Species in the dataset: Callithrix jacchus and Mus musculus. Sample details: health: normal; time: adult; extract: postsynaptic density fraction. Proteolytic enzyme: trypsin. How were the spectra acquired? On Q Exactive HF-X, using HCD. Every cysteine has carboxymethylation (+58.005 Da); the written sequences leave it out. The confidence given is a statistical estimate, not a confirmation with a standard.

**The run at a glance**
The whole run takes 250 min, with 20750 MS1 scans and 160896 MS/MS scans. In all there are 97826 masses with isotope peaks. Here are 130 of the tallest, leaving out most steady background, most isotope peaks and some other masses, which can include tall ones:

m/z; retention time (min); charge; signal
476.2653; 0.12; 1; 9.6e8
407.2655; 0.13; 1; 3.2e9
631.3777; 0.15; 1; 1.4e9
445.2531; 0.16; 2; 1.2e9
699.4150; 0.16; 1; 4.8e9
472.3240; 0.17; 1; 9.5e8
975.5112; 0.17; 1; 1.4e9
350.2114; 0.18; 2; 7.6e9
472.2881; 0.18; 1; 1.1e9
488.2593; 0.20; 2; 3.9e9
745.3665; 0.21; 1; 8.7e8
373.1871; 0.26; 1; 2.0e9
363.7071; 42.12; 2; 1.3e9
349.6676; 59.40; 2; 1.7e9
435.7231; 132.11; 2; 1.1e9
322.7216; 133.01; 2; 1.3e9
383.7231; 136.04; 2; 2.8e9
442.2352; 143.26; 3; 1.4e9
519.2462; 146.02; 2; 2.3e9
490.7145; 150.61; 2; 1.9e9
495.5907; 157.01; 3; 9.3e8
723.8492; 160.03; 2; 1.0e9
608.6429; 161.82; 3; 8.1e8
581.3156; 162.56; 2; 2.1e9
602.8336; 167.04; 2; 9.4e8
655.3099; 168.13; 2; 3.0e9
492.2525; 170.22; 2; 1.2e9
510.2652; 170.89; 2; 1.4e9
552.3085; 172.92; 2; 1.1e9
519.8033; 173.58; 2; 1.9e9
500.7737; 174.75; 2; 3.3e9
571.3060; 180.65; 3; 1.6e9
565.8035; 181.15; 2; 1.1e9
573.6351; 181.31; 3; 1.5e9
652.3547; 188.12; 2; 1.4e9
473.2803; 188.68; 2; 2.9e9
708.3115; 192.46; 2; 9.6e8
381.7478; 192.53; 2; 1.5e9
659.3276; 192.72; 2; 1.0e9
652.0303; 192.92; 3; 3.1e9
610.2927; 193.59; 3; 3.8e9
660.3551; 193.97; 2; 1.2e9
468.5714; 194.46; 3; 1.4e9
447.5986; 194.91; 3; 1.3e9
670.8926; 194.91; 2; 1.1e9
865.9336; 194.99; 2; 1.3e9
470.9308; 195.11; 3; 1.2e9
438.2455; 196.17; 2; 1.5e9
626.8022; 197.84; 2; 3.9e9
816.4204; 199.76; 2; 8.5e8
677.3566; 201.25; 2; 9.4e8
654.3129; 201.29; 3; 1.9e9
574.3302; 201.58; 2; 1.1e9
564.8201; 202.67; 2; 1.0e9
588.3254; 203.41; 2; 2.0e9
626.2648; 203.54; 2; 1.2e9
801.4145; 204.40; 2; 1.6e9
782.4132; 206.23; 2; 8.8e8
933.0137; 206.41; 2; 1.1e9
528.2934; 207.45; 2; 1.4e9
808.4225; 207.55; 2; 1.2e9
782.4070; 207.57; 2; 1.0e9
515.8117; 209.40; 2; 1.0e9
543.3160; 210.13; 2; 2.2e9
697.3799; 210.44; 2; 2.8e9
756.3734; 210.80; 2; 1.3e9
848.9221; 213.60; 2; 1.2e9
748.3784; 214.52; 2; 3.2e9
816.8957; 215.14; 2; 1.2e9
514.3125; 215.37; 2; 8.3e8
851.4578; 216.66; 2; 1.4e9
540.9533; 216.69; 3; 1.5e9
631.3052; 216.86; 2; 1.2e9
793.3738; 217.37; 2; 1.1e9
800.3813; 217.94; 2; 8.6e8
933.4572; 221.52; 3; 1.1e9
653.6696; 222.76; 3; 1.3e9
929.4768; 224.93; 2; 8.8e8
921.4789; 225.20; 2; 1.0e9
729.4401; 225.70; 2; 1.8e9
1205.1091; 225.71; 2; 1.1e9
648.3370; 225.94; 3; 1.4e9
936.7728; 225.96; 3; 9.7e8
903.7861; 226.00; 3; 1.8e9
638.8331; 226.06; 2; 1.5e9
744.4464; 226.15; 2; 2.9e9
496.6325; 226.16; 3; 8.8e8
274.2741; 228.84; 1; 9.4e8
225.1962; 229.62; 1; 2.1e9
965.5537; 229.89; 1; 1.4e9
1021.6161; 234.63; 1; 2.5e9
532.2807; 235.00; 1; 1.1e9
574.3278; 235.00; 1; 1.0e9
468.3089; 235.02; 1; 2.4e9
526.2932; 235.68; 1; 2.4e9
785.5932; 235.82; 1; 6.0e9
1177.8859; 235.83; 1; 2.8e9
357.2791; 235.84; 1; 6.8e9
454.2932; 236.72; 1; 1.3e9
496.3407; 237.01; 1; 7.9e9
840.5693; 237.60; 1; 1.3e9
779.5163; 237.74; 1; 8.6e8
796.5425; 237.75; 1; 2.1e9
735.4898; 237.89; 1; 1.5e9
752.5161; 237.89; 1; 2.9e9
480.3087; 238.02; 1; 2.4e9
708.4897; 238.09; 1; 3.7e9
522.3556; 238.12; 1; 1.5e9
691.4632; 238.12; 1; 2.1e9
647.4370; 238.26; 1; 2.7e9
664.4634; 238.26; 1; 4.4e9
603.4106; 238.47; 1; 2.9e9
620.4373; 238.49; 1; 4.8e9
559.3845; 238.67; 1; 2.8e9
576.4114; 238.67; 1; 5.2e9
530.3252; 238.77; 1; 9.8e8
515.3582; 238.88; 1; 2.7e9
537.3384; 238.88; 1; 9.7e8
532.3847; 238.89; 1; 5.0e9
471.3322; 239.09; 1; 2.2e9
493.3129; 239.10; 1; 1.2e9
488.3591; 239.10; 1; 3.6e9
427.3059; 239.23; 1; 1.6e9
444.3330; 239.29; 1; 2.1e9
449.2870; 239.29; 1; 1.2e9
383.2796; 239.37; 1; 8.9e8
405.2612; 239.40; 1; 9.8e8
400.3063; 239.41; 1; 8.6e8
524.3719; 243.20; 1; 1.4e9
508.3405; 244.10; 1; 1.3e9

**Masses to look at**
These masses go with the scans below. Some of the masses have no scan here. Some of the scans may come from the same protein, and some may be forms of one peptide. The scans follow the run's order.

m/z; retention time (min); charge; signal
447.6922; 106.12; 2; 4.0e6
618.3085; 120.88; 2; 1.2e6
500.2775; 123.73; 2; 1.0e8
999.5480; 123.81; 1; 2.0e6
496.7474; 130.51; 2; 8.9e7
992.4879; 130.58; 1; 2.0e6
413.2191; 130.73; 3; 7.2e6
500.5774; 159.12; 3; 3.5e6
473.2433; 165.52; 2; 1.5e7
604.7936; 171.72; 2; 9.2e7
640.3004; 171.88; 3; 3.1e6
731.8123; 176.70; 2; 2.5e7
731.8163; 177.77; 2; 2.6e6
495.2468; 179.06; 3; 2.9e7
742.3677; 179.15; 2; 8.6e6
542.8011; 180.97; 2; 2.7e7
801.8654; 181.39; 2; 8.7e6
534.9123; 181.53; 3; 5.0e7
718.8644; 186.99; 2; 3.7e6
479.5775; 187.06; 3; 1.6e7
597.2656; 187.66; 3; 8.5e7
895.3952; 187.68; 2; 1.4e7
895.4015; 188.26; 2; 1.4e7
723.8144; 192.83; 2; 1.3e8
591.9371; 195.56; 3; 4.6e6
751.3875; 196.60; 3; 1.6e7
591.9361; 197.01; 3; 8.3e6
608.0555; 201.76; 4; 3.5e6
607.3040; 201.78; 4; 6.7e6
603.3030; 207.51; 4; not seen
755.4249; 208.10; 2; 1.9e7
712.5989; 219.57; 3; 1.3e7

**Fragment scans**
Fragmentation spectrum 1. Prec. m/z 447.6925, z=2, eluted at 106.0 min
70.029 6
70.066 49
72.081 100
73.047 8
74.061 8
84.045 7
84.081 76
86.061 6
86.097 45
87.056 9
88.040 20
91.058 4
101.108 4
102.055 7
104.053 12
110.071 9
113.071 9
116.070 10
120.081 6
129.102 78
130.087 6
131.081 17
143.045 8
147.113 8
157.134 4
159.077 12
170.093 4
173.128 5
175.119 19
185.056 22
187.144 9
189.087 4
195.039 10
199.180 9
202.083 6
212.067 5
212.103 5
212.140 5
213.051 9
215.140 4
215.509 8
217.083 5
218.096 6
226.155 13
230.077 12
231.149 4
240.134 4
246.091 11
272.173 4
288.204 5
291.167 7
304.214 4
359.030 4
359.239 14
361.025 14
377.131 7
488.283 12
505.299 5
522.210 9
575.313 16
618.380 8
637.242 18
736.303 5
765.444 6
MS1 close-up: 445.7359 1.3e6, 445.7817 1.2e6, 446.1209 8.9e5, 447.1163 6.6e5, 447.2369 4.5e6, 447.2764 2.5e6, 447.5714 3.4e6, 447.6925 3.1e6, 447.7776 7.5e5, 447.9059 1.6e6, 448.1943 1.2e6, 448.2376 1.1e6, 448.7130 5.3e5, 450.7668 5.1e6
Explained peaks:
72.081	imm. V
74.061	imm. T
88.040	imm. D
131.081	a2
159.077	b2
175.119	y1
240.134	b3-18
522.210	y3
637.242	y4
736.303	y5
Suggested sequence: GTVDCWR
Confidence: 0.35

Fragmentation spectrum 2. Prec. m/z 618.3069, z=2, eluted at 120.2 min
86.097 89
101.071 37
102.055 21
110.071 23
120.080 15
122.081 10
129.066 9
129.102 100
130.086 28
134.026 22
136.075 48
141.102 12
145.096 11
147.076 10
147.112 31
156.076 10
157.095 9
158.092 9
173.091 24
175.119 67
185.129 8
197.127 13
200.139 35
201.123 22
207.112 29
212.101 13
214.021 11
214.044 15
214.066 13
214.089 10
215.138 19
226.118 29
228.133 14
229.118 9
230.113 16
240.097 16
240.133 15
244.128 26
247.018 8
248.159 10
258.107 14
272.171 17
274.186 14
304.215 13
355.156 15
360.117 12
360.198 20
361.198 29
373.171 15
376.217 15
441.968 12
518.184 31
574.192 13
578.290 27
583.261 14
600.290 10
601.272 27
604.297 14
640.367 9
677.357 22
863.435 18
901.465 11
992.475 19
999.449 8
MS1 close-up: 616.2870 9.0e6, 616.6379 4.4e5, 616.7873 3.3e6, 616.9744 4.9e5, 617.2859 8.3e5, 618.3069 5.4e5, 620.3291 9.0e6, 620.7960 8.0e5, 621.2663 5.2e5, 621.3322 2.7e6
Explained peaks:
101.071	imm. Q
102.055	imm. E
129.102	y1-18
130.086	y1-17
147.112	y1
226.118	b2-18
244.128	b2
248.159	y2
355.156	b3-18
373.171	b3
376.217	y3
578.290	y5
677.357	y6
863.435	y7
992.475	y8
Suggested sequence: DKEWVAMQTK
Confidence: 0.99

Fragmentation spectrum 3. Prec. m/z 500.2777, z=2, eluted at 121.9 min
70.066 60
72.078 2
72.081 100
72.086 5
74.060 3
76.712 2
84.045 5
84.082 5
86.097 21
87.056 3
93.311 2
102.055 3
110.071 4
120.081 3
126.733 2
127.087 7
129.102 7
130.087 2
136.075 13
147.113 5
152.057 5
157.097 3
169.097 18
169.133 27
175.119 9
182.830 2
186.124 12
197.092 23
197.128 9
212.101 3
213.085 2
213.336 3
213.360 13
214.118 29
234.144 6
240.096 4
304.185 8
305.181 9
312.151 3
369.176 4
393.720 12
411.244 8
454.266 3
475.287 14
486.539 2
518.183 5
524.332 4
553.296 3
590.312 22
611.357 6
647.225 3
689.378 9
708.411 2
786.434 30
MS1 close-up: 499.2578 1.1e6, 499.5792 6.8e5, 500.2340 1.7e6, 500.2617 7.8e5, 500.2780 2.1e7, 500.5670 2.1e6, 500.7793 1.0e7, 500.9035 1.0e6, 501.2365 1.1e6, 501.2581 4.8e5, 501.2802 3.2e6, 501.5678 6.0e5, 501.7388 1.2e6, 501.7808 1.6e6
Explained peaks:
70.066	imm. P
72.081	imm. V
84.082	imm. K-17
86.097	imm. L/I
87.056	imm. N
129.102	y1-18
130.087	y1-17
147.113	y1
169.133	internal PV-28
186.124	a2
197.092	b2-17
197.128	internal PV
212.101	internal NP
214.118	b2
234.144	y2
305.181	y3
369.176	internal PVDG
393.720	y8(2+)
475.287	y5
553.296	internal PVDGLA
590.312	y6
689.378	y7
786.434	y8
Suggested sequence: VNPVDGLASK
Confidence: 0.99

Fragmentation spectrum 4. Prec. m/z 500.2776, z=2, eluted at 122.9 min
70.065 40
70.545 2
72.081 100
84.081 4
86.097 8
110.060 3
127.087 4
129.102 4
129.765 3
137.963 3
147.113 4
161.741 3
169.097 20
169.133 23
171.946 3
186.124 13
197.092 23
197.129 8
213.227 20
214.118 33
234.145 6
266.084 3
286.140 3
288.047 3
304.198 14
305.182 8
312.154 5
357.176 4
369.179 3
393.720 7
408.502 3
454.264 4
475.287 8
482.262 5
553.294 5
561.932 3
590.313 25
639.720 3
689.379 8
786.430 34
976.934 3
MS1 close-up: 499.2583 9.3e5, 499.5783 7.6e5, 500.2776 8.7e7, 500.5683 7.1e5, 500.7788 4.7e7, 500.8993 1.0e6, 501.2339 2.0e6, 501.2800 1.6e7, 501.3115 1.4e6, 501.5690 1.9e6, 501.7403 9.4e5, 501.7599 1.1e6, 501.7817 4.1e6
Same precursor as scan 3. Shared peaks include that scan's y1, y2, y3, y5, y6, y7, y8 and y8(2+).
Explained peaks:
70.065	imm. P
72.081	imm. V
84.081	imm. K-17
86.097	imm. L/I
129.102	y1-18
147.113	y1
169.133	internal PV-28
186.124	a2
197.092	b2-17
197.129	internal PV
214.118	b2
234.145	y2
286.140	internal DGL
305.182	y3
312.154	internal PVD
357.176	internal DGLA
369.179	internal PVDG
393.720	y8(2+)
475.287	y5
482.262	internal PVDGL
553.294	internal PVDGLA
590.313	y6
689.379	y7
786.430	y8
Suggested sequence: VNPVDGLASK
Confidence: 0.99

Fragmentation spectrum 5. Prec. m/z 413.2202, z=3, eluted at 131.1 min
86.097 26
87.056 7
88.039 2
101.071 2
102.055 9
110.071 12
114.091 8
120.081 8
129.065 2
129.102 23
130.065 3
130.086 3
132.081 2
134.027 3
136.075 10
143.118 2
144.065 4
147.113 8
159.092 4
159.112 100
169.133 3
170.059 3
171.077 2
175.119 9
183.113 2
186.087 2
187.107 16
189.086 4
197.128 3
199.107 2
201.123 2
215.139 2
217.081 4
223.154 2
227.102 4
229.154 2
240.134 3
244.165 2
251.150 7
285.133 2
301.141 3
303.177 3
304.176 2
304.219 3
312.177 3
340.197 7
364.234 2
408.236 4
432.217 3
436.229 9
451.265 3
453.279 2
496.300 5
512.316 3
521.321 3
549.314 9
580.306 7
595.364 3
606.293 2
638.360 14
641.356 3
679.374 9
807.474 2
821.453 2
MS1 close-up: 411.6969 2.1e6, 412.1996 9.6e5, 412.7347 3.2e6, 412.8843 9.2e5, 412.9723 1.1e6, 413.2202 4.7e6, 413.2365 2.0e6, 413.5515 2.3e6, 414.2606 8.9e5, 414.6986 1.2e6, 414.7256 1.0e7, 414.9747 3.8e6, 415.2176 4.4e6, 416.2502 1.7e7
Explained peaks:
86.097	imm. L/I
88.039	imm. D
102.055	imm. E
136.075	imm. Y
159.112	a2
175.119	y1
187.107	b2
340.197	y5(2+)
451.265	y3
580.306	y4
679.374	y5
807.474	y6
Suggested sequence: SVDEKVELYR
Confidence: 0.98

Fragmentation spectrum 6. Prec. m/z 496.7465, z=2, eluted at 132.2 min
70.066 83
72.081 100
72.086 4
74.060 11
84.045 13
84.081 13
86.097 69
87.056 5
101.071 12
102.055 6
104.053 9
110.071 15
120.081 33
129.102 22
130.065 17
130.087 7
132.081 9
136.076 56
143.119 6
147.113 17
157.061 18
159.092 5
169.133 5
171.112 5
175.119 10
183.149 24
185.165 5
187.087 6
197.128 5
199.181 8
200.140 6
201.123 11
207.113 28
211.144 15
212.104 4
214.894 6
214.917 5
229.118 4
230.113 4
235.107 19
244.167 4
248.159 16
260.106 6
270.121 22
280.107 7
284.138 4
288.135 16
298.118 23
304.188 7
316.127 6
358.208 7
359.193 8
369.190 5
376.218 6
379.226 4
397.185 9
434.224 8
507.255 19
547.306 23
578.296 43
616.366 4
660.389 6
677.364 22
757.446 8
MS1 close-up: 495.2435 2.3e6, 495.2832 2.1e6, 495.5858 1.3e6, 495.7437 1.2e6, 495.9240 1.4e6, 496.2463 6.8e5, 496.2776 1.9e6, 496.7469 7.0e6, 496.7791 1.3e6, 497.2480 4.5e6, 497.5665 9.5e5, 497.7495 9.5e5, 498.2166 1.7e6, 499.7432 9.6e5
Relative to scan 2, the neutral mass is about 243.12 Da lighter. Shared peaks include scan 2's y1, y2, y3, y5 and y6.
Explained peaks:
72.081	imm. V
74.060	imm. T
84.045	imm. E-18
84.081	imm. K-17
101.071	imm. Q
102.055	a1
104.053	imm. M
129.102	y1-18
130.087	y1-17
147.113	y1
159.092	imm. W
248.159	y2
288.135	a2
298.118	b2-18
316.127	b2
358.208	y3-18
359.193	y3-17
376.218	y3
397.185	b3-18
507.255	y4
578.296	y5
677.364	y6
Suggested sequence: EWVAMQTK
Confidence: 0.99

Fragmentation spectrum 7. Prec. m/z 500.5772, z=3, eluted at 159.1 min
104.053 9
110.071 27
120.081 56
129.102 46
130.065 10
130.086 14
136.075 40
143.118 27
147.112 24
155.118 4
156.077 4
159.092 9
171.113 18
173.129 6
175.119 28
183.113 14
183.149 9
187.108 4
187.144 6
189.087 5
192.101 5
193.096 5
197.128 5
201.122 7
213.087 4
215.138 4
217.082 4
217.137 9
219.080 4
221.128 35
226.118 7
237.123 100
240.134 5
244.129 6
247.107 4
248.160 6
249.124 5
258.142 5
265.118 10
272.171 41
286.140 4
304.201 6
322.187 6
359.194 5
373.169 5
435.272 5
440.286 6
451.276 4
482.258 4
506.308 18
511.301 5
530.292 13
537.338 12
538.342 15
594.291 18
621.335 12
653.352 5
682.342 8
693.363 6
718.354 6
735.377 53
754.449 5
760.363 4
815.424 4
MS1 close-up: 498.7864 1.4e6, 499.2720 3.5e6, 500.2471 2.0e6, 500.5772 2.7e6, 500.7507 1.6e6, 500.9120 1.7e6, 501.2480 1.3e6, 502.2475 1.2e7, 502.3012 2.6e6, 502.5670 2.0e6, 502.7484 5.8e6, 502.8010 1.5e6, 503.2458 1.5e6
Explained peaks:
104.053	imm. M
120.081	imm. F
129.102	y1-18
130.086	y1-17
147.112	y1
159.092	imm. W
221.128	a2
248.160	y2
249.124	b2
359.194	y3-17
373.169	internal DKE
530.292	y5-64
594.291	y5
693.363	y6
Suggested sequence: TFDKEWVAM[Oxidation]QTK
Confidence: 0.75

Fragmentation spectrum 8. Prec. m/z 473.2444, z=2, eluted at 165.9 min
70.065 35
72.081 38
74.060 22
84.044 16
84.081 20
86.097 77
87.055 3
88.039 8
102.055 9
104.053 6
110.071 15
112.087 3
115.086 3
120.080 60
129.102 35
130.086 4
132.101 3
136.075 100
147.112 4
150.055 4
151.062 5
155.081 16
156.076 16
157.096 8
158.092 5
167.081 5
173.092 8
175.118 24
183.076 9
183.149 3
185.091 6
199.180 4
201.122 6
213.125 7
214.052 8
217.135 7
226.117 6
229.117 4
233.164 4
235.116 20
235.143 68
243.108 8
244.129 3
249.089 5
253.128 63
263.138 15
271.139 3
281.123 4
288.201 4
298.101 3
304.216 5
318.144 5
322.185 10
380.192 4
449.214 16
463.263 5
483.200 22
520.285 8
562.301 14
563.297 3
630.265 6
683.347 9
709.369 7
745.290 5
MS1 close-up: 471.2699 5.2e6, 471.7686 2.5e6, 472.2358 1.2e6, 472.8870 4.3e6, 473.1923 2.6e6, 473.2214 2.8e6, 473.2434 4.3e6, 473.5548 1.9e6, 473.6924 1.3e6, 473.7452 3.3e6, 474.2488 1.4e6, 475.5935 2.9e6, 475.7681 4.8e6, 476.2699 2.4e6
Explained peaks:
70.065	imm. P
72.081	imm. V
86.097	imm. L/I
110.071	imm. H
136.075	imm. Y
155.081	internal GP
156.076	y1
235.116	y2-18
235.143	a2
253.128	y2
263.138	b2
318.144	internal YGP
463.263	y4
520.285	y5
683.347	y6
Suggested sequence: YVYGPLPH
Confidence: 0.95

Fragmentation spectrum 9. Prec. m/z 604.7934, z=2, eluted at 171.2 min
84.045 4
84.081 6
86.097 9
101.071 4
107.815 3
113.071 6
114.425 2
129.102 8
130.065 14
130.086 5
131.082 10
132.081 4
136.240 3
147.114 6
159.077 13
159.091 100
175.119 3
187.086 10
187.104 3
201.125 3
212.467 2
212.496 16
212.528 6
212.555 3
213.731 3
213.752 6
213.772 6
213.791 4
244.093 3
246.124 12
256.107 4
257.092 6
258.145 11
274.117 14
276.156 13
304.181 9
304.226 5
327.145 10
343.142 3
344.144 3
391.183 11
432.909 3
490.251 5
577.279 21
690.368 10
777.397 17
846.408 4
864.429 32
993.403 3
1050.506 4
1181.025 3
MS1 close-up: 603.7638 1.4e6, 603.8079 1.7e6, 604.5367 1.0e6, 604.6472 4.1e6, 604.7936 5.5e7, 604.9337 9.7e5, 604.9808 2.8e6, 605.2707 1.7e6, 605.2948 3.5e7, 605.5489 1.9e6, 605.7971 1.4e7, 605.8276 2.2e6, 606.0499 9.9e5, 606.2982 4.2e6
Explained peaks:
84.045	imm. E-18
84.081	imm. K-17
86.097	imm. L/I
129.102	y1-18
130.086	y1-17
131.082	a2
147.114	y1
159.077	b2
159.091	imm. W
201.125	internal SL
246.124	internal SW-28
256.107	internal SW-18
258.145	y2-18
274.117	internal SW
276.156	y2
327.145	b3-18
344.144	internal VDE
391.183	y3
490.251	y4
577.279	y5
690.368	y6
777.397	y7
846.408	y8-18
864.429	y8
1050.506	y9
Suggested sequence: ASWSSLSVDEK
Confidence: 0.99

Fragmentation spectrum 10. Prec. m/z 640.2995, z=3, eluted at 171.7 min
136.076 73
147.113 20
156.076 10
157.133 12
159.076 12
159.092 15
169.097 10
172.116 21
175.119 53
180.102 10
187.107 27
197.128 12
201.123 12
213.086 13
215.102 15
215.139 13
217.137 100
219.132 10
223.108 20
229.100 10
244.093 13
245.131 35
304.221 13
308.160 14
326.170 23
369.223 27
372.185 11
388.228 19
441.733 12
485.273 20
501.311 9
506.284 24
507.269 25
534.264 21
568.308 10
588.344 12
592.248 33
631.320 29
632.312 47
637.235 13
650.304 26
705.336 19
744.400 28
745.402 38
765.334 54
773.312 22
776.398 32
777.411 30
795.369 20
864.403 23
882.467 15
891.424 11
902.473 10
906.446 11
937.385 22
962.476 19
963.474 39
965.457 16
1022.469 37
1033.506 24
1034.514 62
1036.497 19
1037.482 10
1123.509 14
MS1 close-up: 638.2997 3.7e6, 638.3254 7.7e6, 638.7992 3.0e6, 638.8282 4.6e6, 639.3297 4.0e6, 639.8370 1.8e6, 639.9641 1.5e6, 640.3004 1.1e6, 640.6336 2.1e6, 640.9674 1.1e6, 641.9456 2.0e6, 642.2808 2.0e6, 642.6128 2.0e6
Explained peaks:
136.076	imm. Y
147.113	y1
159.092	imm. W
169.097	b2-17
244.093	internal GAD
372.185	b4
485.273	b5
568.308	b6-64
632.312	b6
650.304	y4
765.334	y5
795.369	b7
864.403	y6
965.457	y7
1022.469	y8
1036.497	b10-18
1037.482	b10-17
1123.509	y9
Suggested sequence: KGADIM[Oxidation]YTGTVDCWRK selected as M+1
Confidence: 0.99

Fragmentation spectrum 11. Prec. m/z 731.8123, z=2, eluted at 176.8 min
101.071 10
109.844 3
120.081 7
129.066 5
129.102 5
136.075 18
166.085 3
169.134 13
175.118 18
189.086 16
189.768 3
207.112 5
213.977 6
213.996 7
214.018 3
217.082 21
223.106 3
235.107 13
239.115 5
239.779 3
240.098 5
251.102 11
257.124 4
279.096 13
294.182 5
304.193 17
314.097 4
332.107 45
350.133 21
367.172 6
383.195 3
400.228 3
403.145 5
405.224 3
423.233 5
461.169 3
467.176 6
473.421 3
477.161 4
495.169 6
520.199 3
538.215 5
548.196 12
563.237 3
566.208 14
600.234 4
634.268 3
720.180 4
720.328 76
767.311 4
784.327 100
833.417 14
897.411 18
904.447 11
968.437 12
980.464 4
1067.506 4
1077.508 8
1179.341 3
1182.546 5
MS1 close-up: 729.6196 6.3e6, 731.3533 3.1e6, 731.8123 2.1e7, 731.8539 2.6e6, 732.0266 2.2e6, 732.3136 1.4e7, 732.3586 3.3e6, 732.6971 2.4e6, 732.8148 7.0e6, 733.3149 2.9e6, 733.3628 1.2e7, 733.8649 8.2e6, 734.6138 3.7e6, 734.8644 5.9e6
Explained peaks:
136.075	imm. Y
175.118	y1
189.086	a2
207.112	internal YA-28
217.082	b2
223.106	internal SY-28
235.107	internal YA
251.102	internal SY
279.096	internal DY
314.097	b3-18
332.107	b3
350.133	internal DYA
467.176	a4
477.161	b4-18
495.169	b4
538.215	a5
548.196	b5-18
566.208	b5
720.328	y6-64
784.327	y6
833.417	y7-64
897.411	y7
904.447	y8-64
968.437	y8
1067.506	y9-64
1182.546	y10-64
Suggested sequence: SEDYALPSYM[Oxidation]DR
Confidence: 0.99

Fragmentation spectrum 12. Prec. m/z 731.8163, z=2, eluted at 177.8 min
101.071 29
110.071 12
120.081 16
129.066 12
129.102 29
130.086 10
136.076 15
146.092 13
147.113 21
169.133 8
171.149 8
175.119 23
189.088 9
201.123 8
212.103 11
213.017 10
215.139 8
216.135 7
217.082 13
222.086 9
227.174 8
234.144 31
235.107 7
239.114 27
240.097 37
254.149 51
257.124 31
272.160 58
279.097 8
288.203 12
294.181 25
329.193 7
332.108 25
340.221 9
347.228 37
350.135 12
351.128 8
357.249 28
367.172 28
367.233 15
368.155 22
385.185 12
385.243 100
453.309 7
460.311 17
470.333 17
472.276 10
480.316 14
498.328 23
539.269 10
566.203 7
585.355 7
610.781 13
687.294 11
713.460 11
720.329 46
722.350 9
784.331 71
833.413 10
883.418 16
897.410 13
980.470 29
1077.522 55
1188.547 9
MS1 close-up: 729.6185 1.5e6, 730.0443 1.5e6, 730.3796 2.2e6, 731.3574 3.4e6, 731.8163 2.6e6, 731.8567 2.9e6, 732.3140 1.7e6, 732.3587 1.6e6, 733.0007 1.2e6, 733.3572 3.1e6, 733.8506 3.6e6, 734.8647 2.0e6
Same precursor as scan 11. Shared peaks include scan 11's b2, b3, b5, y1, y6 and y7.
Explained peaks:
136.076	imm. Y
175.119	y1
189.088	a2
217.082	b2
332.108	b3
566.203	b5
720.329	y6-64
784.331	y6
833.413	y7-64
897.410	y7
Suggested sequence: SEDYALPSYM[Oxidation]DR
Confidence: 0.90

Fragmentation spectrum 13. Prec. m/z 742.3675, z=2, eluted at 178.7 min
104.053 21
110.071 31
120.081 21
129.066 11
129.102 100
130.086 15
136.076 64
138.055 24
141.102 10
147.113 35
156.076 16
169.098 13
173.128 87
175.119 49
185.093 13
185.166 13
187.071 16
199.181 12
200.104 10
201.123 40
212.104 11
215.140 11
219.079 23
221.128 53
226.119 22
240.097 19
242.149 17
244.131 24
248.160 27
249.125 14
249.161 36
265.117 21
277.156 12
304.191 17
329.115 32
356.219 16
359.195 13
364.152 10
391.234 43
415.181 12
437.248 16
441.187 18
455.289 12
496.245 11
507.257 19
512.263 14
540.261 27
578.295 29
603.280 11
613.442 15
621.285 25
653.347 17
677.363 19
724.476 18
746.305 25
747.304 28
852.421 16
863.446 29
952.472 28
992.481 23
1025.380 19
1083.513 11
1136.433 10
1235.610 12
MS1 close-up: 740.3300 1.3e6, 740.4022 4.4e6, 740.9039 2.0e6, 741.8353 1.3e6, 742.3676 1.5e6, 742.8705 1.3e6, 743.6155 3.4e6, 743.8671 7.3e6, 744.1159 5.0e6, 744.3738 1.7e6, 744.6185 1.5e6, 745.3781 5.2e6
Against scan 2, this peptide measures about 248.12 Da heavier. Shared peaks include that scan's y1, y2, y5, y6, y7 and y8. Moved by the same mass: that scan's b3 to 621.285 (b5 here).
Explained peaks:
104.053	imm. M
120.081	imm. F
129.102	y1-18
130.086	y1-17
147.113	y1
221.128	a2
248.160	y2
249.125	b2
359.195	y3-17
364.152	b3
507.257	y4
578.295	y5
603.280	b5-18
621.285	b5
677.363	y6
863.446	y7
992.481	y8
1235.610	y10
Suggested sequence: TFDKEWVAMQTK
Confidence: 0.99

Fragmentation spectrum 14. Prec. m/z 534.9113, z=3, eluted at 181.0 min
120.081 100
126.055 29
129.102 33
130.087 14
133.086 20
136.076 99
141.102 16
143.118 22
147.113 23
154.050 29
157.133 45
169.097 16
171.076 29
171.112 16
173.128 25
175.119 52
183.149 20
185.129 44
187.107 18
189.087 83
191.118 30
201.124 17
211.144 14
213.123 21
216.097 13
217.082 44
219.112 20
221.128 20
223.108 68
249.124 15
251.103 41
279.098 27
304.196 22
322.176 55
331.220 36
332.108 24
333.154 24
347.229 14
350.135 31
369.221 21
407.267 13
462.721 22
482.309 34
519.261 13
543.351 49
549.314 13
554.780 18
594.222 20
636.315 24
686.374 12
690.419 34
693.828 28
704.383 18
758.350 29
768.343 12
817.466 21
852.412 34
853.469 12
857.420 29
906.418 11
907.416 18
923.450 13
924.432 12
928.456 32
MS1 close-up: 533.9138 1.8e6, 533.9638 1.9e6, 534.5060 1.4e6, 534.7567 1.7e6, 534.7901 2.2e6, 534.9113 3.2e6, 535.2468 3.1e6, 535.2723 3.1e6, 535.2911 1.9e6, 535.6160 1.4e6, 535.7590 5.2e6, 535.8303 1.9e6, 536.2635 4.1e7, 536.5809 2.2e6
Relative to scan 12, this peptide measures about 140.09 Da heavier. Recurring here: scan 12's b2, b3 and y1. Moved by the same mass: scan 12's y6 to 924.432 (y7 here).
Explained peaks:
136.076	imm. Y
175.119	y1
189.087	a2
217.082	b2
331.220	y2
332.108	b3
350.135	internal DYA
462.721	y7(2+)
519.261	y8(2+)
554.780	y9(2+)
594.222	internal PSYMD
636.315	y10(2+)
693.828	y11(2+)
758.350	y12(2+)
906.418	y7-18
907.416	y7-17
924.432	y7
Suggested sequence: SEDYALPSYMDRR
Confidence: 0.99

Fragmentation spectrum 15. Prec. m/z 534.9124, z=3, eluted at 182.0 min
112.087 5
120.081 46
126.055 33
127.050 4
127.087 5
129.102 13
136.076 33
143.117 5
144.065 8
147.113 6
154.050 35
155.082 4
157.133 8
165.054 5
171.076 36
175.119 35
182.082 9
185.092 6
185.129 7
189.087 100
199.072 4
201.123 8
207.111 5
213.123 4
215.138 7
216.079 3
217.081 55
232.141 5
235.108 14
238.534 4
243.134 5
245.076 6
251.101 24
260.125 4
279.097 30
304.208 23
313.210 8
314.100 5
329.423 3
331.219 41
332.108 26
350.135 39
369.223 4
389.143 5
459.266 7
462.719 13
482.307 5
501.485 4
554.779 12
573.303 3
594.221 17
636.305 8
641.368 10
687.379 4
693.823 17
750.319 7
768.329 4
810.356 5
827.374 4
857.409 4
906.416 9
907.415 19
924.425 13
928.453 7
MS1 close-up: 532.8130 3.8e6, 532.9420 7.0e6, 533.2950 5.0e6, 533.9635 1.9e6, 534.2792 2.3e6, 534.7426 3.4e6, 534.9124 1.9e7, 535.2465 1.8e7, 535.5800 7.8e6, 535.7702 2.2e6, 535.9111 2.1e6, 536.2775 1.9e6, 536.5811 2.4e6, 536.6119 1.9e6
The same precursor as scan 14. Recurring here: scan 14's b3, y1, y2, y7, y7(2+), y9(2+), y10(2+) and y11(2+).
Explained peaks:
112.087	imm. R-17
136.076	imm. Y
157.133	internal AL-28
175.119	y1
185.092	internal PS
185.129	internal AL
189.087	a2
199.072	b2-18
207.111	internal YA-28
217.081	b2
235.108	internal YA
245.076	internal ED
251.101	internal SY
279.097	internal DY
313.210	y2-18
314.100	b3-18
331.219	y2
332.108	b3
350.135	internal DYA
462.719	y7(2+)
554.779	y9(2+)
594.221	internal PSYMD
636.305	y10(2+)
693.823	y11(2+)
750.319	internal PSYMDR
810.356	y6-17
827.374	y6
906.416	y7-18
907.415	y7-17
924.425	y7
Suggested sequence: SEDYALPSYMDRR
Confidence: 0.99

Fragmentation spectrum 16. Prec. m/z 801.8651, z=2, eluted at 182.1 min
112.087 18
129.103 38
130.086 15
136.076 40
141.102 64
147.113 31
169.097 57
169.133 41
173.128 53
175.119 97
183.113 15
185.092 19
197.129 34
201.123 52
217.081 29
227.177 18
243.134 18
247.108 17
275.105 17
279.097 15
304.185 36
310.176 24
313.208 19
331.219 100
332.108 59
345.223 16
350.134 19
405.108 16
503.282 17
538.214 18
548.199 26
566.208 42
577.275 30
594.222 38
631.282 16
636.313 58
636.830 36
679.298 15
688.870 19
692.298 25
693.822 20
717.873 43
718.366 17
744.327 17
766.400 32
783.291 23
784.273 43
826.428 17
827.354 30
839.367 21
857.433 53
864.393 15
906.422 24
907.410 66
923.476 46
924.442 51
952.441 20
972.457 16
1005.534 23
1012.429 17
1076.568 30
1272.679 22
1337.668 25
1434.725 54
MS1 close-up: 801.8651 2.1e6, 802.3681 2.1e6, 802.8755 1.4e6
Same neutral mass as scan 15, in a different charge state and at about the same time. Recurring here: that scan's b2, b3, y1, y2, y7, y10(2+) and y11(2+).
Explained peaks:
112.087	imm. R-17
136.076	imm. Y
175.119	y1
217.081	b2
313.208	y2-18
331.219	y2
332.108	b3
350.134	internal DYA
538.214	a5
548.199	b5-18
566.208	b5
594.222	internal PSYMD
636.313	y10(2+)
679.298	b6
693.822	y11(2+)
906.422	y7-18
907.410	y7-17
924.442	y7
Suggested sequence: SEDYALPSYMDRR
Confidence: 0.99

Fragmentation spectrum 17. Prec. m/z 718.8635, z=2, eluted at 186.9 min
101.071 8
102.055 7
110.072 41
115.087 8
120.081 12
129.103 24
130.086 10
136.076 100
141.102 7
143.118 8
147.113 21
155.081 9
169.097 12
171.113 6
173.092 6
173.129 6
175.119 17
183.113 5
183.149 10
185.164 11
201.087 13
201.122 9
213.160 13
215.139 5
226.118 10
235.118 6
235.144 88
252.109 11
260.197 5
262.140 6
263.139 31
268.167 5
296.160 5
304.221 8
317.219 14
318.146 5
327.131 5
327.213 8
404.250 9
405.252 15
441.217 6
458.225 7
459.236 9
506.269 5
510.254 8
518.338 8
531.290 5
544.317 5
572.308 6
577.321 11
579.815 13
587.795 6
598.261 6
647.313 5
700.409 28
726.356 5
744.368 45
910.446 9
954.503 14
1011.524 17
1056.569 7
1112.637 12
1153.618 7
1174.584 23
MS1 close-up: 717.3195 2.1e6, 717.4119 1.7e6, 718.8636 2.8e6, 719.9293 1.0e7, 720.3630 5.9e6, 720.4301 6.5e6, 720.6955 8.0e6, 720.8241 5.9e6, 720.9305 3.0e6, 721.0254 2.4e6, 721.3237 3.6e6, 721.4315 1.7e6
Compared with scan 8, this peptide measures about 491.24 Da heavier. Shared peaks include that scan's b2. Moved by the same mass: that scan's y1 to 647.313 (y5 here), y2 to 744.368 (y6 here), y4 to 954.503 (y8 here), y5 to 1011.524 (y9 here), y6 to 1174.584 (y10 here).
Explained peaks:
110.072	imm. H
120.081	imm. F
129.103	y1-18
130.086	y1-17
136.076	imm. Y
147.113	y1
155.081	internal GP
235.118	internal PH
235.144	a2
262.140	y2
263.139	b2
268.167	internal GPL
318.146	internal YGP
506.269	y9(2+)
510.254	y4
587.795	y10(2+)
598.261	internal PHTFD
647.313	y5
726.356	y6-18
744.368	y6
954.503	y8
1011.524	y9
1174.584	y10
Suggested sequence: YVYGPLPHTFDK
Confidence: 0.99

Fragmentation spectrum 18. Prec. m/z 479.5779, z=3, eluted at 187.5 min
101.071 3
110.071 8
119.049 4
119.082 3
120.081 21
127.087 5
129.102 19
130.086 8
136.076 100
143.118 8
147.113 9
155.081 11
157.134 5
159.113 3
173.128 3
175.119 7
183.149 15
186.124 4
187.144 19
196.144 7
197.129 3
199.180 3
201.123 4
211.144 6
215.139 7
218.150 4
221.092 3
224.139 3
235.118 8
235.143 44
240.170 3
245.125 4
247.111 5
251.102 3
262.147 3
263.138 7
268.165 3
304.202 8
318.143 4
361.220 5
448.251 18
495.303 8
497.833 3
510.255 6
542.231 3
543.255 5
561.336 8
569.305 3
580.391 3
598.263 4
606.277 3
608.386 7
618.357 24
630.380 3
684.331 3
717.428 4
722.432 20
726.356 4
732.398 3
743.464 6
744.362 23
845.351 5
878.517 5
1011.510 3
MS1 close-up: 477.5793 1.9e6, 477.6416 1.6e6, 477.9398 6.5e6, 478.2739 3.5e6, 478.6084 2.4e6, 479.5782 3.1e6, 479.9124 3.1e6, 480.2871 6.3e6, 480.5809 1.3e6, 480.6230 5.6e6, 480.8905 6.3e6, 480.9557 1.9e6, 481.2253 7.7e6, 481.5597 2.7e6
Same neutral mass as scan 17, at another charge. Shared peaks include scan 17's b2, y1, y4 and y6.
Explained peaks:
110.071	imm. H
120.081	imm. F
127.087	internal GP-28
129.102	y1-18
130.086	y1-17
136.076	imm. Y
147.113	y1
155.081	internal GP
183.149	internal PL-28
211.144	internal PL
221.092	internal YG
235.118	internal PH
235.143	a2
245.125	b2-18
263.138	b2
268.165	internal GPL
318.143	internal YGP
510.255	y4
598.263	internal PHTFD
726.356	y6-18
744.362	y6
Suggested sequence: YVYGPLPHTFDK
Confidence: 0.90

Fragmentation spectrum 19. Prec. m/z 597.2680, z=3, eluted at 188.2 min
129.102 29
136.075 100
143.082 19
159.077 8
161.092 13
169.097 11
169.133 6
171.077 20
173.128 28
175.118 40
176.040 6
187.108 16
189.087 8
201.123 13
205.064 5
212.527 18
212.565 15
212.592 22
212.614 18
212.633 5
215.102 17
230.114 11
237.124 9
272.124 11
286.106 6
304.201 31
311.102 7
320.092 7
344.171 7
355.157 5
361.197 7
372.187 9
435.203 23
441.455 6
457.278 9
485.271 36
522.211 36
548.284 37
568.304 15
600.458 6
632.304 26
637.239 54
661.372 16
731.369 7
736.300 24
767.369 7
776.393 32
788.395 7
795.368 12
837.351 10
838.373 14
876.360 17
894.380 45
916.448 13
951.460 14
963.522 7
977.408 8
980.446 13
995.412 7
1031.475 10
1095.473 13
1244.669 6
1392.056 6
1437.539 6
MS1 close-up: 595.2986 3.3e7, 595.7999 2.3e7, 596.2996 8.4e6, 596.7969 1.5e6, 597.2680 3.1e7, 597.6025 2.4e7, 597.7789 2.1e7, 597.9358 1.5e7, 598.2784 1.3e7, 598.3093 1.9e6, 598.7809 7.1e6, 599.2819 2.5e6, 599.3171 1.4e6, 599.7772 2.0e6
Explained peaks:
136.075	imm. Y
159.077	internal TG
169.097	b2-17
173.128	internal TV-28
175.118	y1
187.108	internal VD-28
201.123	internal TV
215.102	internal VD
344.171	y2-17
355.157	b4-17
361.197	y2
372.187	b4
457.278	a5
485.271	b5
522.211	y3
568.304	b6-64
632.304	b6
637.239	y4
731.369	b7-64
736.300	y5
767.369	a7
795.368	b7
837.351	y6
876.360	y7-18
894.380	y7
977.408	y8-18
995.412	y8
Suggested sequence: KGADIM[Oxidation]YTGTVDCWR
Confidence: 0.99

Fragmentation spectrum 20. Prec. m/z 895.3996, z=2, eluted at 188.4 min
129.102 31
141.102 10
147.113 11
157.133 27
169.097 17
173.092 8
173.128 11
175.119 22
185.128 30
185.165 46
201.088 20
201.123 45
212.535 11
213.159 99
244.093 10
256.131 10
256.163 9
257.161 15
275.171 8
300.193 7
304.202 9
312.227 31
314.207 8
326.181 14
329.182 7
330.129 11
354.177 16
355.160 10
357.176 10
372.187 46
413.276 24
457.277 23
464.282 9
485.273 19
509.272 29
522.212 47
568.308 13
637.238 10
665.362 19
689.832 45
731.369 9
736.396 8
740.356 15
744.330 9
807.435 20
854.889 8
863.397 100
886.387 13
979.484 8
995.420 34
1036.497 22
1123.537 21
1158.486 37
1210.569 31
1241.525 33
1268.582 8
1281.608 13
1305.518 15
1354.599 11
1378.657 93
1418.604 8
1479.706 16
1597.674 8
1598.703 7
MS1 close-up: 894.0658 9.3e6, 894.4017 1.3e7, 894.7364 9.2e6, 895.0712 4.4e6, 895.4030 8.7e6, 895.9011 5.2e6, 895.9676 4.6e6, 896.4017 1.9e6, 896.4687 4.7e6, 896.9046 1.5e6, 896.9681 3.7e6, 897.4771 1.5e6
The same neutral mass as scan 19, at another charge and at about the same time. The peaks in common include scan 19's b4, b5, y1, y3, y4 and y8.
Explained peaks:
169.097	b2-17
175.119	y1
244.093	internal GAD
257.161	b3
354.177	b4-18
355.160	b4-17
357.176	internal GADI
372.187	b4
457.277	a5
485.273	b5
522.212	y3
568.308	b6-64
637.238	y4
731.369	b7-64
863.397	p-64(2+)
886.387	p-18(2+)
995.420	y8
1158.486	y9
1241.525	y10-64
1268.582	b12
1305.518	y10
1354.599	y11-64
1418.604	y11
1597.674	b14-18
Suggested sequence: KGADIM[Oxidation]YTGTVDCWR
Confidence: 0.99
Probably co-isolated: LVVTPASSGGDAAGVSFQK (2+, m/z 895.97): y1 147.113, b2 213.159, y2 275.171, b3 312.227, b4 413.276, y4 509.272, y6 665.362, y7 736.396, y8 807.435, y10 979.484, y11 1036.497, y12 1123.537, y13 1210.569, y14 1281.608, y15 1378.657, y16 1479.706

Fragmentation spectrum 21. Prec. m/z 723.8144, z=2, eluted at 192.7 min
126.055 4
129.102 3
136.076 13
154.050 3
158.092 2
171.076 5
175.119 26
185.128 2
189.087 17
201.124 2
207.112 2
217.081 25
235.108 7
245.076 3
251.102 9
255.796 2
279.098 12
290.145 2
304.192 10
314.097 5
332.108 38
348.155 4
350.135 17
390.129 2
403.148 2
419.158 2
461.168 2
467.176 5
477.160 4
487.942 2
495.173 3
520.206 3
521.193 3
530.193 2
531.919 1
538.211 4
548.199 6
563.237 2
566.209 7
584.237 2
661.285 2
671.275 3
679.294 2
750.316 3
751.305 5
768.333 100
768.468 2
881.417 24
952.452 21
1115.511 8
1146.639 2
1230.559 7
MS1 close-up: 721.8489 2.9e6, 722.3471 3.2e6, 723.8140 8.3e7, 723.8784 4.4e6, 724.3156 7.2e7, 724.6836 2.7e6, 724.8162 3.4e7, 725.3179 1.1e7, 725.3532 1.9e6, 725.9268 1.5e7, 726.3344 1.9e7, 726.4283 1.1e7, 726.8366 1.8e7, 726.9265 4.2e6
Compared with scan 11, the neutral mass is about 16.00 Da lighter. Shared peaks include that scan's b2, b3, b4, b5 and y1. Moved by the same mass: that scan's y6 to 768.333, y7 to 881.417, y8 to 952.452.
Explained peaks:
136.076	imm. Y
158.092	y1-17
175.119	y1
185.128	internal AL
189.087	a2
207.112	internal YA-28
217.081	b2
235.108	internal YA
245.076	internal ED
251.102	internal SY
279.098	internal DY
290.145	y2
314.097	b3-18
332.108	b3
348.155	internal PSY
350.135	internal DYA
467.176	a4
477.160	b4-18
495.173	b4
538.211	a5
548.199	b5-18
566.209	b5
661.285	b6-18
671.275	y5
679.294	b6
750.316	y6-18
751.305	y6-17
768.333	y6
881.417	y7
952.452	y8
1115.511	y9
Suggested sequence: SEDYALPSYMDR
Confidence: 0.99

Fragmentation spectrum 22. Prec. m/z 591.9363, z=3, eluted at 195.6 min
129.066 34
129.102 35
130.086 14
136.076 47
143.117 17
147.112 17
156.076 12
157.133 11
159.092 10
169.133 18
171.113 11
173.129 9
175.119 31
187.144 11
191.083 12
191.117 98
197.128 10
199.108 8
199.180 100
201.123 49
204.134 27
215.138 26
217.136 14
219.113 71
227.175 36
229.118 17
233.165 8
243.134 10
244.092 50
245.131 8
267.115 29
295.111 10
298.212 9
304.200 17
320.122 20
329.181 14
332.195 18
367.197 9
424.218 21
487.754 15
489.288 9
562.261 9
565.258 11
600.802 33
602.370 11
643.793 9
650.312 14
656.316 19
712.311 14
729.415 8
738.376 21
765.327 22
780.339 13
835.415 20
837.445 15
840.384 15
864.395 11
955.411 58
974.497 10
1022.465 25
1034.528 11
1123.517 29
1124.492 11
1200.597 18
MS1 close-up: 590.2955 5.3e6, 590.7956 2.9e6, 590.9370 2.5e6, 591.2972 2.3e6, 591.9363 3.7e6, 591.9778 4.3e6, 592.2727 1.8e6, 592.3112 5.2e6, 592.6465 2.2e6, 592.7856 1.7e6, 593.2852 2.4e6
Explained peaks:
129.066	b2
129.102	y1-18
130.086	y1-17
136.076	imm. Y
147.112	y1
159.092	imm. W
244.092	b3
489.288	y3
562.261	y9(2+)
643.793	y10(2+)
650.312	y4
765.327	y5
864.395	y6
1022.465	y8
1123.517	y9
1124.492	b11
Suggested sequence: GADIMYTGTVDCWRK
Confidence: 0.99
Probably co-isolated: AFLIEPEHVNTVGYGK (3+, m/z 591.98): y2 204.134, b2 219.113, b3 332.195, y3 367.197, y4 424.218, y7 738.376, y8 837.445, y9 974.497, y11 1200.597

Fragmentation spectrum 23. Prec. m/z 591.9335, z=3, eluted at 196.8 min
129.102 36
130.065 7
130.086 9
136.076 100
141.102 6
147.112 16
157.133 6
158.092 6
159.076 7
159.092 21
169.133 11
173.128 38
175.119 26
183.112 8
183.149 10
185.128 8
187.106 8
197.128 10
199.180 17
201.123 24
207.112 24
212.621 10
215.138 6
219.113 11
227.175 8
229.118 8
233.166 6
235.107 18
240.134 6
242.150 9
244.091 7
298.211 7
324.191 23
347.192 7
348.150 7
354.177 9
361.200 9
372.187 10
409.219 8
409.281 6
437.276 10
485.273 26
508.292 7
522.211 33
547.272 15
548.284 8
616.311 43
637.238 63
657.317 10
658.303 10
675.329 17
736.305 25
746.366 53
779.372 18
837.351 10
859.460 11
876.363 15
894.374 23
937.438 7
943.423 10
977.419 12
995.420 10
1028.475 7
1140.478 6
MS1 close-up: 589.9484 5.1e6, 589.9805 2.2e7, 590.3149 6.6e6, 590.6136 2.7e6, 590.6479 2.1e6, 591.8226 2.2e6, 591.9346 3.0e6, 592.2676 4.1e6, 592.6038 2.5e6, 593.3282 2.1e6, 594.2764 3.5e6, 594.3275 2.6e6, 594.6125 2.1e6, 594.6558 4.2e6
Compared with scan 19, the neutral mass is about 16.00 Da lighter. Recurring here: that scan's y1, y2, y3, y4, y5, y6, y7 and y8. Moved by the same mass: that scan's b6 to 616.311, b7 to 779.372.
Explained peaks:
136.076	imm. Y
158.092	y1-17
159.076	internal TG
159.092	imm. W
173.128	internal TV-28
175.119	y1
183.112	internal TV-18
201.123	internal TV
229.118	internal DI
240.134	b3-17
244.091	internal GAD
354.177	b4-18
361.200	y2
372.187	b4
485.273	b5
522.211	y3
616.311	b6
637.238	y4
736.305	y5
779.372	b7
837.351	y6
876.363	y7-18
894.374	y7
937.438	b9
977.419	y8-18
995.420	y8
1140.478	y9-18
Suggested sequence: KGADIMYTGTVDCWR
Confidence: 0.99

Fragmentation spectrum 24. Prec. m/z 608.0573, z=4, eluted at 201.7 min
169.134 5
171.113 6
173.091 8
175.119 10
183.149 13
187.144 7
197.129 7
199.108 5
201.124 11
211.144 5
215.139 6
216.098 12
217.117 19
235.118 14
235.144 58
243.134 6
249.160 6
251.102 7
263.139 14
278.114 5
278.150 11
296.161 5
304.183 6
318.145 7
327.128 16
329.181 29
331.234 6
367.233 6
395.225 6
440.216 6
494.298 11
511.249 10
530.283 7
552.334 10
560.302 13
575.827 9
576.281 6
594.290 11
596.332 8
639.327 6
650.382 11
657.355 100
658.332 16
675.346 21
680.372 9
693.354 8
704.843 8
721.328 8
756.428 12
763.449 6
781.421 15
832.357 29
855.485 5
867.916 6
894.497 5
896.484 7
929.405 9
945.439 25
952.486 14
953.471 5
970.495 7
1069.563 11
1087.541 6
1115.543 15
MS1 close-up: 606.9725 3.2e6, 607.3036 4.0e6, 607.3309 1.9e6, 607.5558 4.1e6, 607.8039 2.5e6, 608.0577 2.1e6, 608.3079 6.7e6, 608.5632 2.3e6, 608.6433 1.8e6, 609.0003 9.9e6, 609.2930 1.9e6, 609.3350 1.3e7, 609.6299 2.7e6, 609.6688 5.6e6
Explained peaks:
235.144	a2
263.139	b2
440.216	y7(2+)
576.281	y5-18
594.290	y5
675.346	b6-18
693.354	b6
952.486	b16(2+)
Suggested sequence: YVYGPLPHTFDKEWVAM[Oxidation]QTK selected as M+3
Confidence: 0.55

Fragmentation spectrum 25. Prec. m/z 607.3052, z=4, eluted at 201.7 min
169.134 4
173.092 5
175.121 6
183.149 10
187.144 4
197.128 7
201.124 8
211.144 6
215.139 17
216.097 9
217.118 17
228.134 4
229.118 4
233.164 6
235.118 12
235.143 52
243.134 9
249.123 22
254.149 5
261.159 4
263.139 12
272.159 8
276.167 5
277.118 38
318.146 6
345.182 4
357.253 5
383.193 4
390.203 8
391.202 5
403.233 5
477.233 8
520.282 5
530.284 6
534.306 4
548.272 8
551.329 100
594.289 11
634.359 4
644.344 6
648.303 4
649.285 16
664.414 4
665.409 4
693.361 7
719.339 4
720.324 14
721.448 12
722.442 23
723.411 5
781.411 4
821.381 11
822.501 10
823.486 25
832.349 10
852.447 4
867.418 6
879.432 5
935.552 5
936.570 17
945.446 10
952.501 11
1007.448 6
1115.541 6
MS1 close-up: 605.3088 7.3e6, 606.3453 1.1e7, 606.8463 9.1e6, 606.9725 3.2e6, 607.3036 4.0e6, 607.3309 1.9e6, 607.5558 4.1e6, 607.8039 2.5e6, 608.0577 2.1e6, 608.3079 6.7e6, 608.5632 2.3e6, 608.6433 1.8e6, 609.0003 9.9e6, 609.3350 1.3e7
Explained peaks:
235.143	a2
263.139	b2
594.289	y5
693.361	b6
867.418	b14(2+)
879.432	y7
Suggested sequence: YVYGPLPHTFDKEWVAM[Oxidation]QTK
Confidence: 0.90

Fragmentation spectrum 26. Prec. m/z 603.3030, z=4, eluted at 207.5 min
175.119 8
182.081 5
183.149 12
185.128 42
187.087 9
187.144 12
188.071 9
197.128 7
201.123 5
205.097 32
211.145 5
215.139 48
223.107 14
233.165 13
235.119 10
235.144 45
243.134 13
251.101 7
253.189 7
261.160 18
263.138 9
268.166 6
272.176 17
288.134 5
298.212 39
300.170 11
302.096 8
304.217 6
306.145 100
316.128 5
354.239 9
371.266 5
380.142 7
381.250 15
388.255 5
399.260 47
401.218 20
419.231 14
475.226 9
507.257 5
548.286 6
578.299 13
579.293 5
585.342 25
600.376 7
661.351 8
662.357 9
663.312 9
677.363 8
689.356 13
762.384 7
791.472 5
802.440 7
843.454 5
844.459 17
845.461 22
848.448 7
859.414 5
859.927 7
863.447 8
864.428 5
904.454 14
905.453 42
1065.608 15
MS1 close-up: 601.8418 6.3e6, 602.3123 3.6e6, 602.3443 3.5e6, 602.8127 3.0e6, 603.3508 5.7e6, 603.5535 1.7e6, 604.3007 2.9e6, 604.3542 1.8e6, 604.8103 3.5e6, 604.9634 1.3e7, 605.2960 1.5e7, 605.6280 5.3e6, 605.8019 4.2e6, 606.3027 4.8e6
Compared with scan 13, the neutral mass is about 926.46 Da heavier. Recurring here: scan 13's y4, y5, y6 and y7.
Explained peaks:
235.144	a2
263.138	b2
507.257	y4
578.299	y5
579.293	b10-18(2+)
677.363	y6
859.414	y14(2+)
863.447	y7
Suggested sequence: YVYGPLPHTFDKEWVAMQTK
Confidence: 0.90

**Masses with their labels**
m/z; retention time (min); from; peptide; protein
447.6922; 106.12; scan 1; GTVDCWR (only a guess); SLC25A6, if the peptide is right
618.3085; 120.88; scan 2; DKEWVAMQTK; COX4I1
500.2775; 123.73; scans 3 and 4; VNPVDGLASK; COX4I1
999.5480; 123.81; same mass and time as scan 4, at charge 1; VNPVDGLASK; COX4I1
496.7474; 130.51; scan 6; EWVAMQTK; COX4I1
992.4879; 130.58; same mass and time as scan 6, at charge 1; EWVAMQTK; COX4I1
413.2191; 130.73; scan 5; SVDEKVELYR; COX4I1
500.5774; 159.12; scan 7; TFDKEWVAM[Oxidation]QTK (uncertain); COX4I1, if the peptide is right
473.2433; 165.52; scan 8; YVYGPLPH; COX4I1
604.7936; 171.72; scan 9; ASWSSLSVDEK; COX4I1
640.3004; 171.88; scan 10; KGADIM[Oxidation]YTGTVDCWRK selected as M+1; SLC25A6
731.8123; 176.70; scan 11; SEDYALPSYM[Oxidation]DR; COX4I1
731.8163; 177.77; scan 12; SEDYALPSYM[Oxidation]DR; COX4I1
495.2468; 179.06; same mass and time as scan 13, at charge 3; TFDKEWVAMQTK; COX4I1
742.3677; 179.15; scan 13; TFDKEWVAMQTK; COX4I1
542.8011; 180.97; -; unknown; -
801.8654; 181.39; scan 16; SEDYALPSYMDRR; COX4I1
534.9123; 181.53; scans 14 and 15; SEDYALPSYMDRR; COX4I1
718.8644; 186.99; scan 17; YVYGPLPHTFDK; COX4I1
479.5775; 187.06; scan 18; YVYGPLPHTFDK; COX4I1
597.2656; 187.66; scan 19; KGADIM[Oxidation]YTGTVDCWR; SLC25A6
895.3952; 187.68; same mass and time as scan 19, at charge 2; KGADIM[Oxidation]YTGTVDCWR; SLC25A6
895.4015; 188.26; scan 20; KGADIM[Oxidation]YTGTVDCWR; SLC25A6
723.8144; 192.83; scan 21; SEDYALPSYMDR; COX4I1
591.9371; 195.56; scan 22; GADIMYTGTVDCWRK; SLC25A6
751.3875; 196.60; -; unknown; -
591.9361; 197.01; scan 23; KGADIMYTGTVDCWR; SLC25A6
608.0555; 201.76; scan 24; YVYGPLPHTFDKEWVAM[Oxidation]QTK selected as M+3 (uncertain); COX4I1, if the peptide is right
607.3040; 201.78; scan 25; YVYGPLPHTFDKEWVAM[Oxidation]QTK; COX4I1
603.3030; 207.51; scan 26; YVYGPLPHTFDKEWVAMQTK; COX4I1
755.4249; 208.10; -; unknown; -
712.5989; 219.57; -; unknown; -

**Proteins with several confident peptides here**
- Scans 2, 3, 4, 5, 6, 8, 9, 11, 12, 13, 14, 15, 16, 17, 18, 21, 25 and 26: 11 peptides of Cytochrome c oxidase subunit 4 (COX4I1, A0A2R8MBJ1). These scans cover residues 30-42, 68-83, 124-143 and 150-159 of its 169 residues. Scans 7 and 24 may belong here too.
- Scans 10, 19, 20, 22 and 23: 3 peptides of ADP/ATP translocase (SLC25A6, U3CNV1). These scans cover residues 245-260 of its 298 residues. Scan 1 may belong here too.